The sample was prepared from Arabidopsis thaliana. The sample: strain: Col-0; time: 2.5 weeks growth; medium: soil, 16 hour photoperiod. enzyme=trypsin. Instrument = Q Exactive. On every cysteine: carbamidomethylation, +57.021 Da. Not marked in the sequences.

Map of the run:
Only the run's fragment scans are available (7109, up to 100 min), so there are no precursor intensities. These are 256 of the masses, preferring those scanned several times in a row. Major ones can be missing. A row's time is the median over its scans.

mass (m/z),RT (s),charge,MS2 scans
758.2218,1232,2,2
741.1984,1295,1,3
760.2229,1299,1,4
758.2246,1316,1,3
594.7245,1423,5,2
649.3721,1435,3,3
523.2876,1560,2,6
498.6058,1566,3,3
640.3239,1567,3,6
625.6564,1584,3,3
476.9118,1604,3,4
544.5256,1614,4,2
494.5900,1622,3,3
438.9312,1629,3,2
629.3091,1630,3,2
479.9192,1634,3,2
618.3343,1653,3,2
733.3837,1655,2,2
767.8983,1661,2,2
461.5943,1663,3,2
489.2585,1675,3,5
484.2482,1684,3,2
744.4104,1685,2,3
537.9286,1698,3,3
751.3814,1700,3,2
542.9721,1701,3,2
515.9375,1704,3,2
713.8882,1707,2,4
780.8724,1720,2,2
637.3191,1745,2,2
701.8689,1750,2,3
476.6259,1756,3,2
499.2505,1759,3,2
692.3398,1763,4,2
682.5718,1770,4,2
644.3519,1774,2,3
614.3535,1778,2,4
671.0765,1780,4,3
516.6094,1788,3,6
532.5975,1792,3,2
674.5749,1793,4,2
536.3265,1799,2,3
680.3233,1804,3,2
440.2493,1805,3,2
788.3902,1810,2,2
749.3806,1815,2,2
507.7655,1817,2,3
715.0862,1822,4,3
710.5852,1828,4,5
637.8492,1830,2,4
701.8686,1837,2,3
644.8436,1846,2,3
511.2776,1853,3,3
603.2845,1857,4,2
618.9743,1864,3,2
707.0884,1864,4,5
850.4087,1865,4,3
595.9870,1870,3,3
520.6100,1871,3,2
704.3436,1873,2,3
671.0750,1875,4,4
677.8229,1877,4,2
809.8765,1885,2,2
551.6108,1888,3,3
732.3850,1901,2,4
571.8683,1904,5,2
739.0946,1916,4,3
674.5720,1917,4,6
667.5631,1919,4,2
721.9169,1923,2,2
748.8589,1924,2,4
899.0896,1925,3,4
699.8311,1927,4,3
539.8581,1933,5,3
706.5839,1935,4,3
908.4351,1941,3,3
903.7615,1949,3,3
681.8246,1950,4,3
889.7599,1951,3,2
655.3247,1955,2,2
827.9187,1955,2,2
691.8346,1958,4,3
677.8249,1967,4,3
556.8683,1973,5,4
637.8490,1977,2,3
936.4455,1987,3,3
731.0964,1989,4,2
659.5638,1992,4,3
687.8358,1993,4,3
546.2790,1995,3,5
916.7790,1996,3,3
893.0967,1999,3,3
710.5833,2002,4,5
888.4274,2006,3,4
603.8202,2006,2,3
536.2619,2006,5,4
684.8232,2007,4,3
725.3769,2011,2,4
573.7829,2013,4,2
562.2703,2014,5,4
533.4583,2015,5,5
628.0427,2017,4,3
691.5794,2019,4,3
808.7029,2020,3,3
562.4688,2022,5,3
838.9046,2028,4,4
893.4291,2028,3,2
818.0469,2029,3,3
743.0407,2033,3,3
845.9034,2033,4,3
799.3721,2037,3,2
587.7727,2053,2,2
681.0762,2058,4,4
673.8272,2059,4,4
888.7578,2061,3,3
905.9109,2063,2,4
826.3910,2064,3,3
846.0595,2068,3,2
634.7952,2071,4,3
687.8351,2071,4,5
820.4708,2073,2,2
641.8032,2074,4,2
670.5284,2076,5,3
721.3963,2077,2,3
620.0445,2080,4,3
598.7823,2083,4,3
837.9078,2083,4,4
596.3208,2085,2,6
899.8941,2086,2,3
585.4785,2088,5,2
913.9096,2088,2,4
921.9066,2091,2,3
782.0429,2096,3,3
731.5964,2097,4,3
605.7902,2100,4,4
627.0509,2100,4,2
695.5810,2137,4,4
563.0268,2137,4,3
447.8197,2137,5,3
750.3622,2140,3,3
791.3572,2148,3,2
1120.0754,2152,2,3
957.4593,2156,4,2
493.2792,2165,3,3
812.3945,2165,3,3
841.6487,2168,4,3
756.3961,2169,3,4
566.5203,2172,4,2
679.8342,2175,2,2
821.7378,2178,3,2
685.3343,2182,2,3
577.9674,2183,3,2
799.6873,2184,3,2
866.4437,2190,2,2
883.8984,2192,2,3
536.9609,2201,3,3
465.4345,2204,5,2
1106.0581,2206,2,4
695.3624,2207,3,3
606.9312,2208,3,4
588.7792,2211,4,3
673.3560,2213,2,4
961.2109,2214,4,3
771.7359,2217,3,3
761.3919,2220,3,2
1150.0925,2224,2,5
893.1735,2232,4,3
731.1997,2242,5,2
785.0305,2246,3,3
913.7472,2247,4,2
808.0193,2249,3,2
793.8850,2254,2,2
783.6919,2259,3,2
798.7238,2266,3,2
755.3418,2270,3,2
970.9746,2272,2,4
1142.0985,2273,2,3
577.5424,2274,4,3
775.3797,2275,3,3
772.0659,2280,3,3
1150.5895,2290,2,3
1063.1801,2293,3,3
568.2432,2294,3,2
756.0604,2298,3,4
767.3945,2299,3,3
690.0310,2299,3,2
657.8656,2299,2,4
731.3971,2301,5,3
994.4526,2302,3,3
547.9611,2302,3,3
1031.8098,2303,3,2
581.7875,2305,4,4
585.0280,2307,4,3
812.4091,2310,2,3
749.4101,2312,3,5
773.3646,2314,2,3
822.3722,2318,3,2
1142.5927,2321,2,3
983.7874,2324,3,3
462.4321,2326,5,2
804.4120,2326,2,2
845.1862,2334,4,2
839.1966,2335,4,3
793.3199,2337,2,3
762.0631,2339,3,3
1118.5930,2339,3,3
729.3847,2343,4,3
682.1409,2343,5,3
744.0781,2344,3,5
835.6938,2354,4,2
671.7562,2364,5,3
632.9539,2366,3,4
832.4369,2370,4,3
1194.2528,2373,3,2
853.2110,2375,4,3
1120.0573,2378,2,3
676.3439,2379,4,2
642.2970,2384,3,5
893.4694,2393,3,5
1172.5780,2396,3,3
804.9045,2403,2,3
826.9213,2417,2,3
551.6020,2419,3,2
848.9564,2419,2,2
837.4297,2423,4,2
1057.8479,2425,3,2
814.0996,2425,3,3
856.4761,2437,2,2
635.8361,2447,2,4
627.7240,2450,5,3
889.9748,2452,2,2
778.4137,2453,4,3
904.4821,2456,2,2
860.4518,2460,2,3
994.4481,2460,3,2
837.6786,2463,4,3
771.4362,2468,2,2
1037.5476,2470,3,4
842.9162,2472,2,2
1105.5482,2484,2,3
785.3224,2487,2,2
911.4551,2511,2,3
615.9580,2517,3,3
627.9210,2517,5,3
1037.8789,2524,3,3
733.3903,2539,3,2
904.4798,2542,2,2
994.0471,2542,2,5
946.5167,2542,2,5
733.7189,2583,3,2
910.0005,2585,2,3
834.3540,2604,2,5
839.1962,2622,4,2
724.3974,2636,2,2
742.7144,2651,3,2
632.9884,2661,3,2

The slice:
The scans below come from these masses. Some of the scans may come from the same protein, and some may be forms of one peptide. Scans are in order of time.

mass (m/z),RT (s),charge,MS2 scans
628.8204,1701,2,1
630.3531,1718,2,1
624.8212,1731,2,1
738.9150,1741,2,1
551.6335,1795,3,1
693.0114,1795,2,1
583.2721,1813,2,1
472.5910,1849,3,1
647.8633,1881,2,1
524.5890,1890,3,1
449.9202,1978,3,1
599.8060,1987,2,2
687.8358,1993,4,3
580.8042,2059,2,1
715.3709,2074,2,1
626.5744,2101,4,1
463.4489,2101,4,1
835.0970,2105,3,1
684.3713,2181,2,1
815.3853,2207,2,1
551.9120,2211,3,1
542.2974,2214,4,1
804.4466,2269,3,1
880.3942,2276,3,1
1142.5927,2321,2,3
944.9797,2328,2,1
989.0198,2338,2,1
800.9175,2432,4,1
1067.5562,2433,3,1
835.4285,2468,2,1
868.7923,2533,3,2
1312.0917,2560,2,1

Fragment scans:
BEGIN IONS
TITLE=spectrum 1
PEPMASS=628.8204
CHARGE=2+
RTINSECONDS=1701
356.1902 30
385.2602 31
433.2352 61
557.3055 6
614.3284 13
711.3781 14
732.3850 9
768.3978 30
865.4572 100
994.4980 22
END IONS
Marked peaks: 356.1902 y(7)²⁺; 385.2602 y(3); 433.2352 y(9)²⁺; 557.3055 y(5); 614.3284 y(6); 711.3781 y(7); 768.3978 y(8); 865.4572 y(9); 994.4980 y(10)
Putative peptide: YVEPGPGGDPIR (99%)
From: Magnesium-chelatase subunit ChlH, chloroplastic (CHLH, Q9FNB0)

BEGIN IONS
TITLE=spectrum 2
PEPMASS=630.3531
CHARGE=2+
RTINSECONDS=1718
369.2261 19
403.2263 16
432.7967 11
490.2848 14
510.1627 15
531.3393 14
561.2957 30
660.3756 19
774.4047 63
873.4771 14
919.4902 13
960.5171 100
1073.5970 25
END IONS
Marked peaks: 403.2263 y(4); 561.2957 y(6); 660.3756 y(7); 774.4047 y(8); 873.4771 y(9); 960.5171 y(10); 1073.5970 y(11)
Putative peptide: SVISVNVASGQAK (99%)
From: Nuclear pore complex protein GP210 (GB210, F4KHD8)

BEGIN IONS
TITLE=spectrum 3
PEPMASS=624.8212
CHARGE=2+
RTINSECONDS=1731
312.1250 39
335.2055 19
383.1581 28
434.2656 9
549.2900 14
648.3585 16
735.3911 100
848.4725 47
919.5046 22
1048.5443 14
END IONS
Marked peaks: 312.1250 b(3)-H2O; 383.1581 b(4)-H2O; 434.2656 y(4); 549.2900 y(5); 648.3585 y(6); 735.3911 y(7); 848.4725 y(8); 919.5046 y(9); 1048.5443 y(10)
Putative peptide: EAEAISVDVTSK (99%)
From: Protein TIC110, chloroplastic (TIC110, Q8LPR9)

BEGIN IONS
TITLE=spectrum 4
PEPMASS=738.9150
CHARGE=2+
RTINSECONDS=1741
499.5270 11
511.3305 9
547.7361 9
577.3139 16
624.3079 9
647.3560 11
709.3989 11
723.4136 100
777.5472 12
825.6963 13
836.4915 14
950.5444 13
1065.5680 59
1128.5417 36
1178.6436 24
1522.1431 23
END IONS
Marked peaks: 624.3079 b(6)-NH3; 723.4136 y(7); 836.4915 y(8); 950.5444 y(9); 1065.5680 y(10); 1178.6436 y(11)
Putative peptide: IANLDNIPSHGVVK (90%)
From: Ferredoxin-dependent glutamate synthase 1, chloroplastic/mitochondrial (GLU1, Q9ZNZ7)

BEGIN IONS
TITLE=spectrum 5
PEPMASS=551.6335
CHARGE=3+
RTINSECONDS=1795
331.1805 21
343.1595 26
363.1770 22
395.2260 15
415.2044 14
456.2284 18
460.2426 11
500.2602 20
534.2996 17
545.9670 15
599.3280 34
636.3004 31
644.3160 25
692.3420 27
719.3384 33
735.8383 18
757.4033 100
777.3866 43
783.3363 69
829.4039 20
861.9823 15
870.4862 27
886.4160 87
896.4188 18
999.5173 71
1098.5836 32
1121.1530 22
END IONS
Marked peaks: 343.1595 b(3); 415.2044 y(8)²⁺; 500.2602 y(10)²⁺; 545.9670 parent-NH3³⁺; 599.3280 y(12)²⁺; 692.3420 y(7); 829.4039 y(8); 886.4160 y(9); 999.5173 y(10); 1098.5836 y(11)
Putative peptide: VENIVVIGHSACGGIK (90%)
From: Beta carbonic anhydrase 1, chloroplastic (BCA1, P27140) (or a close relative)

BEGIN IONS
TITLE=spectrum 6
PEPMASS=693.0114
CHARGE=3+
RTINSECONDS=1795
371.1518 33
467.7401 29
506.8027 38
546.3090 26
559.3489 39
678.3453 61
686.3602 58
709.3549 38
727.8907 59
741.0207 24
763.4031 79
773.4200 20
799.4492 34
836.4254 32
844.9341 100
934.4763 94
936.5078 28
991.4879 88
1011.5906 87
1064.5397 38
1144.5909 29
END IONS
Marked peaks: 371.1518 b(4)-H2O; 678.3453 y(11)²⁺; 686.3602 y(6); 727.8907 y(12)²⁺; 763.4031 y(13)²⁺; 799.4492 y(7); 836.4254 y(14)-NH3²⁺; 844.9341 y(14)²⁺; 936.5078 y(8)
Putative peptide: SETAYAVYQQHLSNRPVN (90%)
From: Ferredoxin-dependent glutamate synthase 1, chloroplastic/mitochondrial (GLU1, Q9ZNZ7)

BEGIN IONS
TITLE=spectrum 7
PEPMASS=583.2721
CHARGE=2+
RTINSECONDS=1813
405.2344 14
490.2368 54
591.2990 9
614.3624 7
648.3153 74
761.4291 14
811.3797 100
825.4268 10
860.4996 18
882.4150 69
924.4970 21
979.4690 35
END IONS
Marked peaks: 405.2344 y(3); 490.2368 y(9)²⁺; 591.2990 y(5); 648.3153 y(6); 811.3797 y(7); 882.4150 y(8); 979.4690 y(9)
Putative peptide: DAPAYGADVMR (99%)
From: Isoleucine--tRNA ligase, chloroplastic/mitochondrial (OVA2, Q8RXK8)

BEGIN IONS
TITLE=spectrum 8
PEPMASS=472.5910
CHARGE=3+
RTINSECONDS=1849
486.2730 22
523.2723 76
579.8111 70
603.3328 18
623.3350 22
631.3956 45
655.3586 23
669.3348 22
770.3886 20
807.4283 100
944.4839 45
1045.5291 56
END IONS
Marked peaks: 523.2723 y(9)²⁺; 579.8111 y(10)²⁺; 603.3328 y(5); 807.4283 y(7); 944.4839 y(8); 1045.5291 y(9)
Putative peptide: SAVITHGFVLDEK (90%)
From: Isoleucine--tRNA ligase, chloroplastic/mitochondrial (OVA2, Q8RXK8)

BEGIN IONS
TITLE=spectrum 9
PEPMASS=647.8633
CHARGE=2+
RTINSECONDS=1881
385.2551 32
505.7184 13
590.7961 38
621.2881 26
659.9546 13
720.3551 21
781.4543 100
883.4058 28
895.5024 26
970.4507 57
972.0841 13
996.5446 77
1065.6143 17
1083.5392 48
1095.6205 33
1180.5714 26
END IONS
Marked peaks: 385.2551 y(3); 781.4543 y(7); 895.5024 y(8); 996.5446 y(9); 1095.6205 y(10)
Putative peptide: AQVTNPAIDPLR (90%)
From: Ferredoxin-dependent glutamate synthase 1, chloroplastic/mitochondrial (GLU1, Q9ZNZ7) (or a close relative)

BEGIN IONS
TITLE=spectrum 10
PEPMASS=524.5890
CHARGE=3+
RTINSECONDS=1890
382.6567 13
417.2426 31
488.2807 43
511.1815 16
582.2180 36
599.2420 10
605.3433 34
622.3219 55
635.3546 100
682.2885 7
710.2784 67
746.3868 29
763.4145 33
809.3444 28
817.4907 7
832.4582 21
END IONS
Marked peaks: 488.2807 y(4); 511.1815 b(4); 582.2180 b(5); 635.3546 y(5); 710.2784 b(6); 746.3868 y(6)-NH3; 763.4145 y(6); 809.3444 b(7)
Putative peptide: DEHEAQVQFALER (99%)
From: Probable methyltransferase PMT24 (At1g29470, Q6NPR7) (or a close relative)

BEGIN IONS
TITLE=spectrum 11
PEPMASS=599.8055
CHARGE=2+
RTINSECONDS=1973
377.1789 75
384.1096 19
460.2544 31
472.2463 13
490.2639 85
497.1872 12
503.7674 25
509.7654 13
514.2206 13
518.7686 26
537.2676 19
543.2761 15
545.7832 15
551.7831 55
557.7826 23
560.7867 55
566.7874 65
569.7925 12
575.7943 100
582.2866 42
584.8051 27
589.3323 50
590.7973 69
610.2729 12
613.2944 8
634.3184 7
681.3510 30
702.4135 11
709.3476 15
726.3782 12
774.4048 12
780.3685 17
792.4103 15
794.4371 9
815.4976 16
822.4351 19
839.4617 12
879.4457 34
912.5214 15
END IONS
Marked peaks: no assignments
Putative peptide: unassigned

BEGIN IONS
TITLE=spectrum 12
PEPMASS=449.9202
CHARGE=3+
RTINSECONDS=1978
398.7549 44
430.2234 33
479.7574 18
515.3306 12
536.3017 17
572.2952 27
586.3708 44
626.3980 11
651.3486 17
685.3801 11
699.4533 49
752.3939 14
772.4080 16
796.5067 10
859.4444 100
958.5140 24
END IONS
Marked peaks: no assignments
Putative peptide: no reliable match

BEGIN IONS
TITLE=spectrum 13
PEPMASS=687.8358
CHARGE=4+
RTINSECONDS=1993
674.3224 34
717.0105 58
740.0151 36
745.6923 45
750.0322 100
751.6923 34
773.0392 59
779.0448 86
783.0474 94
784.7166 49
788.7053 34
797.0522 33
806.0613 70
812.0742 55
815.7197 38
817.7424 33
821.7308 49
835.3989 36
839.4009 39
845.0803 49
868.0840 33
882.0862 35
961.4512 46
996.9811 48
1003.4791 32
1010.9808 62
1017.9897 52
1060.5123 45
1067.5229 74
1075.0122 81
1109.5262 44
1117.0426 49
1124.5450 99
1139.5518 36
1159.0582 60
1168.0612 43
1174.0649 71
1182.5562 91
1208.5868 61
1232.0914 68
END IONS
Marked peaks: no assignments
Putative peptide: not identified

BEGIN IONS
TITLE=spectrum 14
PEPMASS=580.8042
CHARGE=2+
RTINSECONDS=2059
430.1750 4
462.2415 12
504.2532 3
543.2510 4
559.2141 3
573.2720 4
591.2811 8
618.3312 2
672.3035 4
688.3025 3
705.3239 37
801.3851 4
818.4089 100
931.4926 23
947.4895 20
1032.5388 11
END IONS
Marked peaks: 430.1750 int NEW; 462.2415 y(3); 559.2141 int NEWE; 573.2720 y(4)-H2O; 591.2811 y(4); 688.3025 y(5)-NH3; 705.3239 y(5); 801.3851 y(6)-NH3; 818.4089 y(6); 931.4926 y(7); 1032.5388 y(8)
Putative peptide: GATILNEWEK (99%)
From: Ferredoxin-dependent glutamate synthase 1, chloroplastic/mitochondrial (GLU1, Q9ZNZ7)

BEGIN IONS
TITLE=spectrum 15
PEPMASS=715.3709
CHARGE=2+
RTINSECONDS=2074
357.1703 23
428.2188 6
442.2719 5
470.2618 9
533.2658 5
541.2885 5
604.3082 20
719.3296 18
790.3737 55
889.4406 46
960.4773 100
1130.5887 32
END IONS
Marked peaks: 357.1703 b(4); 470.2618 b(5); 533.2658 y(5); 541.2885 b(6); 604.3082 y(6); 719.3296 y(7); 790.3737 y(8); 889.4406 y(9); 960.4773 y(10); 1130.5887 y(12)
Putative peptide: ADIGIAVADATDAAR (99%)
From: ATPase 1, plasma membrane-type (AHA1, P20649) (or a close relative)

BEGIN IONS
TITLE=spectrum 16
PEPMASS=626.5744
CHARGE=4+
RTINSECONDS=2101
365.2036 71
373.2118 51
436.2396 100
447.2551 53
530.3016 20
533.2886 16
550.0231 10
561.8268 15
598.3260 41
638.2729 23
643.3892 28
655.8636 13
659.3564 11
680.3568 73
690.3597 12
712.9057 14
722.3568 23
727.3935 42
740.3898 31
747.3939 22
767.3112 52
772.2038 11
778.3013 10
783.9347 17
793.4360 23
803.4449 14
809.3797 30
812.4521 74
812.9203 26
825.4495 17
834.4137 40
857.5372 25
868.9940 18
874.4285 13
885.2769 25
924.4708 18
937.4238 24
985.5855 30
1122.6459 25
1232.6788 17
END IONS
Marked peaks: 530.3016 y(5); 561.8268 y(10)²⁺; 638.2729 b(6); 643.3892 y(6); 727.3935 y(13)²⁺; 767.3112 b(7); 783.9347 y(14)²⁺; 803.4449 y(15)-H2O²⁺; 812.4521 y(15)²⁺; 857.5372 y(8); 868.9940 y(16)²⁺; 937.4238 b(9); 985.5855 y(9); 1122.6459 y(10)
Putative peptide: HAGGPW(diox)ELGLTETHQTLIANGLR (35%)
From: Ferredoxin-dependent glutamate synthase 1, chloroplastic/mitochondrial (GLU1, Q9ZNZ7), if the peptide is right

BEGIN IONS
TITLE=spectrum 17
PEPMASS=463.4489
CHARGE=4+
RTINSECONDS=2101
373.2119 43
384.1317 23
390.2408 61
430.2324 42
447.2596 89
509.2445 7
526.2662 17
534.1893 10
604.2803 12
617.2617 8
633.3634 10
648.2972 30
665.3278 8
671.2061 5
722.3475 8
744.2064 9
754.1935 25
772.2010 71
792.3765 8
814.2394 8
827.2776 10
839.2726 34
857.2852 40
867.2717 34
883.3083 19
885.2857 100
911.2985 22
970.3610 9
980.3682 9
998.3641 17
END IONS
Marked peaks: no assignments
Putative peptide: not identified

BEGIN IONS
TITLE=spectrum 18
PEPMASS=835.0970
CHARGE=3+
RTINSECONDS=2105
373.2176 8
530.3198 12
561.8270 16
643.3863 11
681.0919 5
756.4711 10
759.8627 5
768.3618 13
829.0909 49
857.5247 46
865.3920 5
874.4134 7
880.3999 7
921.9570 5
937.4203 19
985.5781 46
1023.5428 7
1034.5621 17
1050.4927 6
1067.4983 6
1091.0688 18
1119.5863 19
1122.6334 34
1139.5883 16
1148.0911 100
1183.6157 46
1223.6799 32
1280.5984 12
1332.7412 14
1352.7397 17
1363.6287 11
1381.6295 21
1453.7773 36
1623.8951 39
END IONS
Marked peaks: 561.8270 y(10)²⁺; 643.3863 y(6); 756.4711 y(7); 759.8627 b(14)²⁺; 829.0909 parent-H2O³⁺; 857.5247 y(8); 865.3920 b(16)-H2O²⁺; 874.4134 b(16)²⁺; 880.3999 b(8); 921.9570 b(17)-H2O²⁺; 937.4203 b(9); 985.5781 y(9); 1050.4927 b(10); 1091.0688 y(19)²⁺; 1119.5863 y(20)²⁺; 1122.6334 y(10); 1139.5883 y(21)-NH3²⁺; 1148.0911 y(21)²⁺; 1183.6157 y(22)²⁺; 1223.6799 y(11); 1280.5984 b(12); 1352.7397 y(12); 1363.6287 b(13)-H2O; 1381.6295 b(13); 1453.7773 y(13); 1623.8951 y(15)
Putative peptide: HAGGPW(diox)ELGLTETHQTLIANGLR (85%)
From: Ferredoxin-dependent glutamate synthase 1, chloroplastic/mitochondrial (GLU1, Q9ZNZ7)

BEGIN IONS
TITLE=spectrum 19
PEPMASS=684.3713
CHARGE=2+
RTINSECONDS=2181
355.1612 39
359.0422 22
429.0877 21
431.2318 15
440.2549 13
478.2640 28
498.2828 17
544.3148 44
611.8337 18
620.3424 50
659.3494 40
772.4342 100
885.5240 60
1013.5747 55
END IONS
Marked peaks: 355.1612 b(4); 431.2318 y(4); 498.2828 y(9)-H2O²⁺; 544.3148 y(5); 611.8337 y(11)-NH3²⁺; 620.3424 y(11)²⁺; 659.3494 y(6); 772.4342 y(7); 885.5240 y(8); 1013.5747 y(9)
Putative peptide: GAPEQILDLANAR (99%)
From: ATPase 1, plasma membrane-type (AHA1, P20649)

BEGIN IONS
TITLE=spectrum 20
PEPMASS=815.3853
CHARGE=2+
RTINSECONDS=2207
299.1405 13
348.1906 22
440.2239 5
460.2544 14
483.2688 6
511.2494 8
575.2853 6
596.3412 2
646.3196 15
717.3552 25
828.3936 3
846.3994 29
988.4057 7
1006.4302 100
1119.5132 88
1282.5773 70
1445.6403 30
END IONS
Marked peaks: 348.1906 b(3); 460.2544 y(4); 575.2853 y(5); 646.3196 y(6); 717.3552 y(7); 828.3936 y(8)-H2O; 846.3994 y(8); 1006.4302 y(9); 1119.5132 y(10); 1282.5773 y(11); 1445.6403 y(12)
Putative peptide: ALYYLCEAADDAVR (99%)
From: Ferredoxin-dependent glutamate synthase 1, chloroplastic/mitochondrial (GLU1, Q9ZNZ7)

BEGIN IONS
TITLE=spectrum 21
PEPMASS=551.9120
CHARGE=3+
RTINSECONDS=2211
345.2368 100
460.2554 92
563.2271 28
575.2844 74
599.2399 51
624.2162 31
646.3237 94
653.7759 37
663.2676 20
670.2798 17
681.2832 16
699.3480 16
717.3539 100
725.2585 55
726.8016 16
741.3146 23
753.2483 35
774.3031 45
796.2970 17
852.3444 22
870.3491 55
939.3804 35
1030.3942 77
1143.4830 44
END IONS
Relative to scan 20, this peptide measures about 23.96 Da heavier. Shared peaks include that scan's y(4), y(5), y(6) and y(7). Moved by the same mass: that scan's y(9) to 1030.3942, y(10) to 1143.4830.
Marked peaks: 460.2554 y(4); 575.2844 y(5); 646.3237 y(6); 653.7759 y(11)²⁺; 699.3480 y(7)-H2O; 717.3539 y(7); 726.8016 y(12)-NH3²⁺; 852.3444 y(8)-H2O; 1030.3942 y(9); 1143.4830 y(10)
Putative peptide: ALYYLCEAADDAVR + an aluminium ion in place of three protons (+23.958 Da) (site open) (90%)
From: Ferredoxin-dependent glutamate synthase 1, chloroplastic/mitochondrial (GLU1, Q9ZNZ7)

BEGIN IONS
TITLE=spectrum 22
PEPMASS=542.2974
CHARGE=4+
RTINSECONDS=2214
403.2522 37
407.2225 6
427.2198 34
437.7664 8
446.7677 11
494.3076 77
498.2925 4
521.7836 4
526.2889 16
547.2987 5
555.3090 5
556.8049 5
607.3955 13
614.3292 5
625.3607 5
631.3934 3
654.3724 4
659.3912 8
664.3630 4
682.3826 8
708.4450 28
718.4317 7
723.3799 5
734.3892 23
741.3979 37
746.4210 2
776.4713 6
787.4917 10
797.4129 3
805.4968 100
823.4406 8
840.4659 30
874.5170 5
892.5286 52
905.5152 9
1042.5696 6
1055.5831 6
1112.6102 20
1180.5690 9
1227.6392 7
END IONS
Marked peaks: 403.2522 y(7)²⁺; 427.2198 int PLTD; 437.7664 y(8)-H2O²⁺; 446.7677 y(8)²⁺; 494.3076 y(4); 526.2889 int PLTDV; 556.8049 y(10)²⁺; 607.3955 y(5); 614.3292 y(11)²⁺; 625.3607 int PLTDVV; 659.3912 int PTLPHL; 708.4450 y(6); 723.3799 b(6)-H2O; 741.3979 b(6); 787.4917 y(7)-H2O; 805.4968 y(7); 823.4406 b(7)-NH3; 840.4659 b(7); 874.5170 y(8)-H2O; 892.5286 y(8); 1055.5831 y(9); 1112.6102 y(10); 1227.6392 y(11)
Putative peptide: WKPLTDVVDGYSPTLPHLK (99%)
From: Ferredoxin-dependent glutamate synthase 1, chloroplastic/mitochondrial (GLU1, Q9ZNZ7)

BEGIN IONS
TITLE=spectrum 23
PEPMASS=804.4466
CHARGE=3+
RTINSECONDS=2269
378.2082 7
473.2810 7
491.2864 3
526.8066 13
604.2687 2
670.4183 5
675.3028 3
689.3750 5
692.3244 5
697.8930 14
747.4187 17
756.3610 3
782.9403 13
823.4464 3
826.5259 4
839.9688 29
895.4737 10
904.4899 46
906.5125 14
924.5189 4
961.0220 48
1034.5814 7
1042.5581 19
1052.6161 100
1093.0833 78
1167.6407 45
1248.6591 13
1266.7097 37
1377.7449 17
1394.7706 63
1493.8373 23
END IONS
Marked peaks: 473.2810 b(4)-H2O; 491.2864 b(4); 526.8066 y(9)²⁺; 670.4183 y(6); 689.3750 y(12)-NH3²⁺; 697.8930 y(12)²⁺; 747.4187 y(13)²⁺; 782.9403 y(14)²⁺; 826.5259 y(7); 839.9688 y(15)²⁺; 895.4737 y(16)-H2O²⁺; 904.4899 y(16)²⁺; 961.0220 y(17)²⁺; 1034.5814 y(9)-H2O; 1042.5581 y(18)²⁺; 1052.6161 y(9); 1093.0833 y(19)²⁺; 1167.6407 y(10); 1266.7097 y(11); 1377.7449 y(12)-NH3; 1394.7706 y(12); 1493.8373 y(13)
Putative peptide: LITYLENAVQVDPERPVLVDK (99%)
From: Carbamoyl phosphate synthase arginine-specific large chain, chloroplastic (CARB, Q42601)

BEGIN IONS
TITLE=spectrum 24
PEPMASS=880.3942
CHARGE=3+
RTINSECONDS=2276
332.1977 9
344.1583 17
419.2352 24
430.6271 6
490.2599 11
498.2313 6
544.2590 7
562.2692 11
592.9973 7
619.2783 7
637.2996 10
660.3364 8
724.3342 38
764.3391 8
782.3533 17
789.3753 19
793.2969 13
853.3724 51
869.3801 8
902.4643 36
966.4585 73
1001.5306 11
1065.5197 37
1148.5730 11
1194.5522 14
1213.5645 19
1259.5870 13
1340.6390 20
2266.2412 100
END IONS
Marked peaks: 332.1977 y(3); 344.1583 b(3); 490.2599 y(5); 544.2590 b(5)-H2O; 562.2692 b(5); 619.2783 b(6); 637.2996 y(6); 660.3364 y(7)-CH4SO; 724.3342 y(7); 764.3391 b(7)-H2O; 782.3533 b(7); 789.3753 y(8)-CH4SO; 853.3724 y(8); 869.3801 b(8); 902.4643 y(9)-CH4SO; 966.4585 y(9); 1001.5306 y(10)-CH4SO; 1065.5197 y(10); 1148.5730 y(11)-CH4SO; 1194.5522 y(11)-H2O; 1340.6390 y(12)
Putative peptide: SQQAFGYSSEDVQM(ox)VIESM(ox)ASQGK (99%)
From: Ferredoxin-dependent glutamate synthase 1, chloroplastic/mitochondrial (GLU1, Q9ZNZ7)

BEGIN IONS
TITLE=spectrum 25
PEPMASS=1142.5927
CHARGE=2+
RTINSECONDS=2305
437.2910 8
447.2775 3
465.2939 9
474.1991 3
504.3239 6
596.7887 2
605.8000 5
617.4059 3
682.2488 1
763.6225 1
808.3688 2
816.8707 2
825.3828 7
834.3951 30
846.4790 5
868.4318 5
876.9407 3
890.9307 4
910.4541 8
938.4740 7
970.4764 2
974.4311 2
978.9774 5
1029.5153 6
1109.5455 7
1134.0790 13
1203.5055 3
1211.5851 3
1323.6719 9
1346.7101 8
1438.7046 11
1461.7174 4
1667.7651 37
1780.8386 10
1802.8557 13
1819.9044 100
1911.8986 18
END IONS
Marked peaks: no assignments
Putative peptide: none found

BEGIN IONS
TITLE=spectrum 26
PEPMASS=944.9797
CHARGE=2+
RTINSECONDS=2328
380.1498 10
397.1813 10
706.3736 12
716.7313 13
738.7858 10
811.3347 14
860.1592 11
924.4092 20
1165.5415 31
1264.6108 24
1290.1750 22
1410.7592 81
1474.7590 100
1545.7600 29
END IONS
Marked peaks: 397.1813 b(5)-H2O; 811.3347 y(7); 924.4092 y(8); 1165.5415 y(10); 1264.6108 y(11); 1410.7592 y(13)-CH4SO; 1474.7590 y(13)
Putative peptide: NAAGTPLVQILSM(ox)SEGER (90%)
From: DNA gyrase subunit A, chloroplastic/mitochondrial (GYRA, Q9CAF6)

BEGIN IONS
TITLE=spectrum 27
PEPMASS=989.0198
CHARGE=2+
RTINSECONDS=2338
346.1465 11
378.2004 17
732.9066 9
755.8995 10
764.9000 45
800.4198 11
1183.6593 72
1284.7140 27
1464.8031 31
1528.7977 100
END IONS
Marked peaks: 346.1465 int PM(ox)T; 378.2004 b(3); 732.9066 y(13)-CH4SO²⁺; 755.8995 y(13)-H2O²⁺; 764.9000 y(13)²⁺; 800.4198 y(14)²⁺; 1183.6593 y(10); 1284.7140 y(11); 1464.8031 y(13)-CH4SO; 1528.7977 y(13)
Putative peptide: TYIAPM(ox)TPELVEQVIEK (90%)
From: Carbamoyl phosphate synthase arginine-specific large chain, chloroplastic (CARB, Q42601)

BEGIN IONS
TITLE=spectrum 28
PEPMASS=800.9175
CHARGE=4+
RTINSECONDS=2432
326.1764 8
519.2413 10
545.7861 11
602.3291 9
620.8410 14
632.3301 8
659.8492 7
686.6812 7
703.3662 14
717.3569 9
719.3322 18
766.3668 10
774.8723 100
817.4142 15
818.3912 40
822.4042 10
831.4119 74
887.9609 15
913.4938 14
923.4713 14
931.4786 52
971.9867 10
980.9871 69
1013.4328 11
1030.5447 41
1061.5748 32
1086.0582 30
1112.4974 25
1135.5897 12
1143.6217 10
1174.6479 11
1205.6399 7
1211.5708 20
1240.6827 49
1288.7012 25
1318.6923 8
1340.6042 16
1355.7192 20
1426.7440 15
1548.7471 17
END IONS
Marked peaks: 519.2413 y(4); 545.7861 b(10)²⁺; 602.3291 b(11)²⁺; 620.8410 y(11)²⁺; 632.3301 y(5); 659.8492 b(12)²⁺; 686.6812 b(19)³⁺; 703.3662 y(6); 717.3569 b(13)²⁺; 766.3668 b(14)-NH3²⁺; 774.8723 b(14)²⁺; 818.3912 y(7); 822.4042 b(15)-H2O²⁺; 831.4119 b(15)²⁺; 887.9609 b(16)²⁺; 923.4713 b(17)²⁺; 931.4786 y(8); 971.9867 b(18)-H2O²⁺; 980.9871 b(18)²⁺; 1030.5447 y(9); 1086.0582 b(20)²⁺; 1135.5897 b(21)²⁺; 1143.6217 y(10); 1240.6827 y(11); 1318.6923 b(12); 1355.7192 y(12); 1426.7440 y(13); 1548.7471 b(14)
Putative peptide: KQEVHTNGPVLDDDILADPLVIDAIENEK (50%); KQEVHTNGPVLDDDIIADPLVIDAIENEK (50%)
Mass alone cannot separate the I and L versions.
From: Ferredoxin-dependent glutamate synthase 1, chloroplastic/mitochondrial (GLU1, Q9ZNZ7)
Likely co-fragmented peptide: YPEVVDFYDYYK/2 at m/z 800.87, with 1013.4328 y(7); 1112.4974 y(8); 1211.5708 y(9); 1340.6042 y(10)

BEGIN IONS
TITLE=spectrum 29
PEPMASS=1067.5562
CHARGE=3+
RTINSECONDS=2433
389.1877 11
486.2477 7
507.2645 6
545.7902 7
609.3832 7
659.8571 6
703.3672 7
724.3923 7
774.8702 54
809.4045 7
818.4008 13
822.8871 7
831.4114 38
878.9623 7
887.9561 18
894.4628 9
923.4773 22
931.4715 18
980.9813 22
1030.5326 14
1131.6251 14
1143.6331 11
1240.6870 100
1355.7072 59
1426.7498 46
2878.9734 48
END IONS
Marked peaks: 507.2645 y(9)-NH3²⁺; 545.7902 b(10)²⁺; 703.3672 y(6); 774.8702 b(14)²⁺; 818.4008 y(7); 822.8871 b(15)-NH3²⁺; 831.4114 b(15)²⁺; 878.9623 b(16)-H2O²⁺; 887.9561 b(16)²⁺; 923.4773 b(17)²⁺; 931.4715 y(8); 980.9813 b(18)²⁺; 1030.5326 y(9); 1143.6331 y(10); 1240.6870 y(11); 1355.7072 y(12); 1426.7498 y(13)
Putative peptide: KQEVHTNGPVLDDDILADPLVIDAIENEK (45%); KQEVHTNGPVLDDDIIADPLVIDAIENEK (45%)
Mass alone cannot separate the I and L versions.
From: Ferredoxin-dependent glutamate synthase 1, chloroplastic/mitochondrial (GLU1, Q9ZNZ7)

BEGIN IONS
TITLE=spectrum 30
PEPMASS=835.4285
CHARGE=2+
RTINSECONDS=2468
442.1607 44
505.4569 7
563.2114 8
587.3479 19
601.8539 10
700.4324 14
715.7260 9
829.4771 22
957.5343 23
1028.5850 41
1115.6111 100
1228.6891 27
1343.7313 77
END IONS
Marked peaks: 442.1607 b(3); 587.3479 y(5); 700.4324 y(6); 829.4771 y(7); 957.5343 y(8); 1028.5850 y(9); 1115.6111 y(10); 1228.6891 y(11); 1343.7313 y(12)
Putative peptide: YYDLSAQELGELIR (99%)
From: DExH-box ATP-dependent RNA helicase DExH12 (BRR2A, Q9SYP1)

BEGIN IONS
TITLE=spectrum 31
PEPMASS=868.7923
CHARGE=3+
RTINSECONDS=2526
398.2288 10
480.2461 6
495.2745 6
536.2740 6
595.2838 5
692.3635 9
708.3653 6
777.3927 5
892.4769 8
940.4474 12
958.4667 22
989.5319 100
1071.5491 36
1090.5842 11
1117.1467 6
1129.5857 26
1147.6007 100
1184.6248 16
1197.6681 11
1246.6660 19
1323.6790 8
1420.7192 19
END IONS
Marked peaks: 495.2745 y(9)²⁺; 536.2740 b(9)²⁺; 595.2838 b(5); 692.3635 y(6); 708.3653 b(6); 777.3927 b(7)-H2O; 892.4769 y(8); 940.4474 b(8)-H2O; 958.4667 b(8); 989.5319 y(9); 1071.5491 b(9); 1090.5842 y(10); 1129.5857 y(11)-H2O; 1147.6007 y(11); 1184.6248 b(10); 1246.6660 y(12); 1420.7192 y(14)
Putative peptide: TQHLDLSYLLSSVGTPSLSSTEIR (90%)
From: Ferredoxin-dependent glutamate synthase 1, chloroplastic/mitochondrial (GLU1, Q9ZNZ7)

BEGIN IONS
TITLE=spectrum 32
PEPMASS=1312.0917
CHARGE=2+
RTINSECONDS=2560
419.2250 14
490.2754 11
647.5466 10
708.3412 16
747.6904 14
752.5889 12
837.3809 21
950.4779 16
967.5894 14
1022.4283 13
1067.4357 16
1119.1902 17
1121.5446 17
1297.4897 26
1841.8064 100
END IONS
Compared with scan 24, the neutral mass is about 15.99 Da lighter. Shifted by that mass: scan 24's y(7) to 708.3412, y(8) to 837.3809, y(9) to 950.4779.
Marked peaks: 419.2250 y(4); 708.3412 y(7); 837.3809 y(8); 950.4779 y(9); 1067.4357 b(10)-H2O; 1841.8064 y(17)
Putative peptide: SQQAFGYSSEDVQM(ox)VIESMASQGK (60%)
From: Ferredoxin-dependent glutamate synthase 1, chloroplastic/mitochondrial (GLU1, Q9ZNZ7), if the peptide is right

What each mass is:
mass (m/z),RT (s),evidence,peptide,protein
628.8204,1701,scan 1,YVEPGPGGDPIR,CHLH
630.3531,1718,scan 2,SVISVNVASGQAK,GB210
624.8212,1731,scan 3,EAEAISVDVTSK,TIC110
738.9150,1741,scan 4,IANLDNIPSHGVVK,GLU1
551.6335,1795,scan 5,VENIVVIGHSACGGIK,BCA1 (or a close relative)
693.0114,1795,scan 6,SETAYAVYQQHLSNRPVN,GLU1
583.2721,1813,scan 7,DAPAYGADVMR,OVA2
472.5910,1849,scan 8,SAVITHGFVLDEK,OVA2
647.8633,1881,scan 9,AQVTNPAIDPLR,GLU1 (or a close relative)
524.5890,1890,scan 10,DEHEAQVQFALER,At1g29470 (or a close relative)
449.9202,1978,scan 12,no label,-
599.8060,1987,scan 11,no label,-
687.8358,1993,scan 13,no label,-
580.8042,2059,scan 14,GATILNEWEK,GLU1
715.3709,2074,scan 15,ADIGIAVADATDAAR,AHA1 (or a close relative)
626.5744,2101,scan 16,HAGGPW(diox)ELGLTETHQTLIANGLR (only a guess),"GLU1, if the peptide is right"
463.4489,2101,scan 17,no label,-
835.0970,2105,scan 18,HAGGPW(diox)ELGLTETHQTLIANGLR,GLU1
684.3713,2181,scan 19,GAPEQILDLANAR,AHA1
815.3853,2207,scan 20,ALYYLCEAADDAVR,GLU1
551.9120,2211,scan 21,"ALYYLCEAADDAVR and an aluminium ion in place of three protons (+23.958 Da), position not fixed by the fragments",GLU1
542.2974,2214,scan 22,WKPLTDVVDGYSPTLPHLK,GLU1
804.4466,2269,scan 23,LITYLENAVQVDPERPVLVDK,CARB
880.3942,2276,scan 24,SQQAFGYSSEDVQM(ox)VIESM(ox)ASQGK,GLU1
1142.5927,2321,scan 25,no label,-
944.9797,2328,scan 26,NAAGTPLVQILSM(ox)SEGER,GYRA
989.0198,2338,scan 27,TYIAPM(ox)TPELVEQVIEK,CARB
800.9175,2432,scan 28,KQEVHTNGPVLDDDILADPLVIDAIENEK (I or L uncertain),GLU1
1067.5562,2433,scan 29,KQEVHTNGPVLDDDILADPLVIDAIENEK (I or L uncertain),GLU1
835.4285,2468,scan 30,YYDLSAQELGELIR,BRR2A
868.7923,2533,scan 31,TQHLDLSYLLSSVGTPSLSSTEIR,GLU1
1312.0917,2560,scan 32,SQQAFGYSSEDVQM(ox)VIESMASQGK (uncertain),"GLU1, if the peptide is right"

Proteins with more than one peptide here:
- Scans 4, 6, 9, 14, 18, 20, 21, 22, 24, 28, 29 and 31: 10 peptides of Ferredoxin-dependent glutamate synthase 1, chloroplastic/mitochondrial (GLU1, Q9ZNZ7). These scans cover residues 111-124, 555-578, 609-620, 691-704, 924-941, 1012-1030, 1175-1197, 1313-1365 and 1577-1586 of its 1622 residues. 1 of the peptides could also come from a close relative. Scans 16 and 32 may belong here too.
- Scans 7 and 8: 2 peptides of Isoleucine--tRNA ligase, chloroplastic/mitochondrial (OVA2, Q8RXK8). These scans cover residues 708-720 and 746-756 of its 1093 residues.
- Scans 15 and 19: 2 peptides of ATPase 1, plasma membrane-type (AHA1, P20649). These scans cover residues 424-436 and 599-613 of its 949 residues. 1 of the peptides could also come from a close relative.
- Scans 23 and 27: 2 peptides of Carbamoyl phosphate synthase arginine-specific large chain, chloroplastic (CARB, Q42601). These scans cover residues 155-171 and 837-857 of its 1187 residues.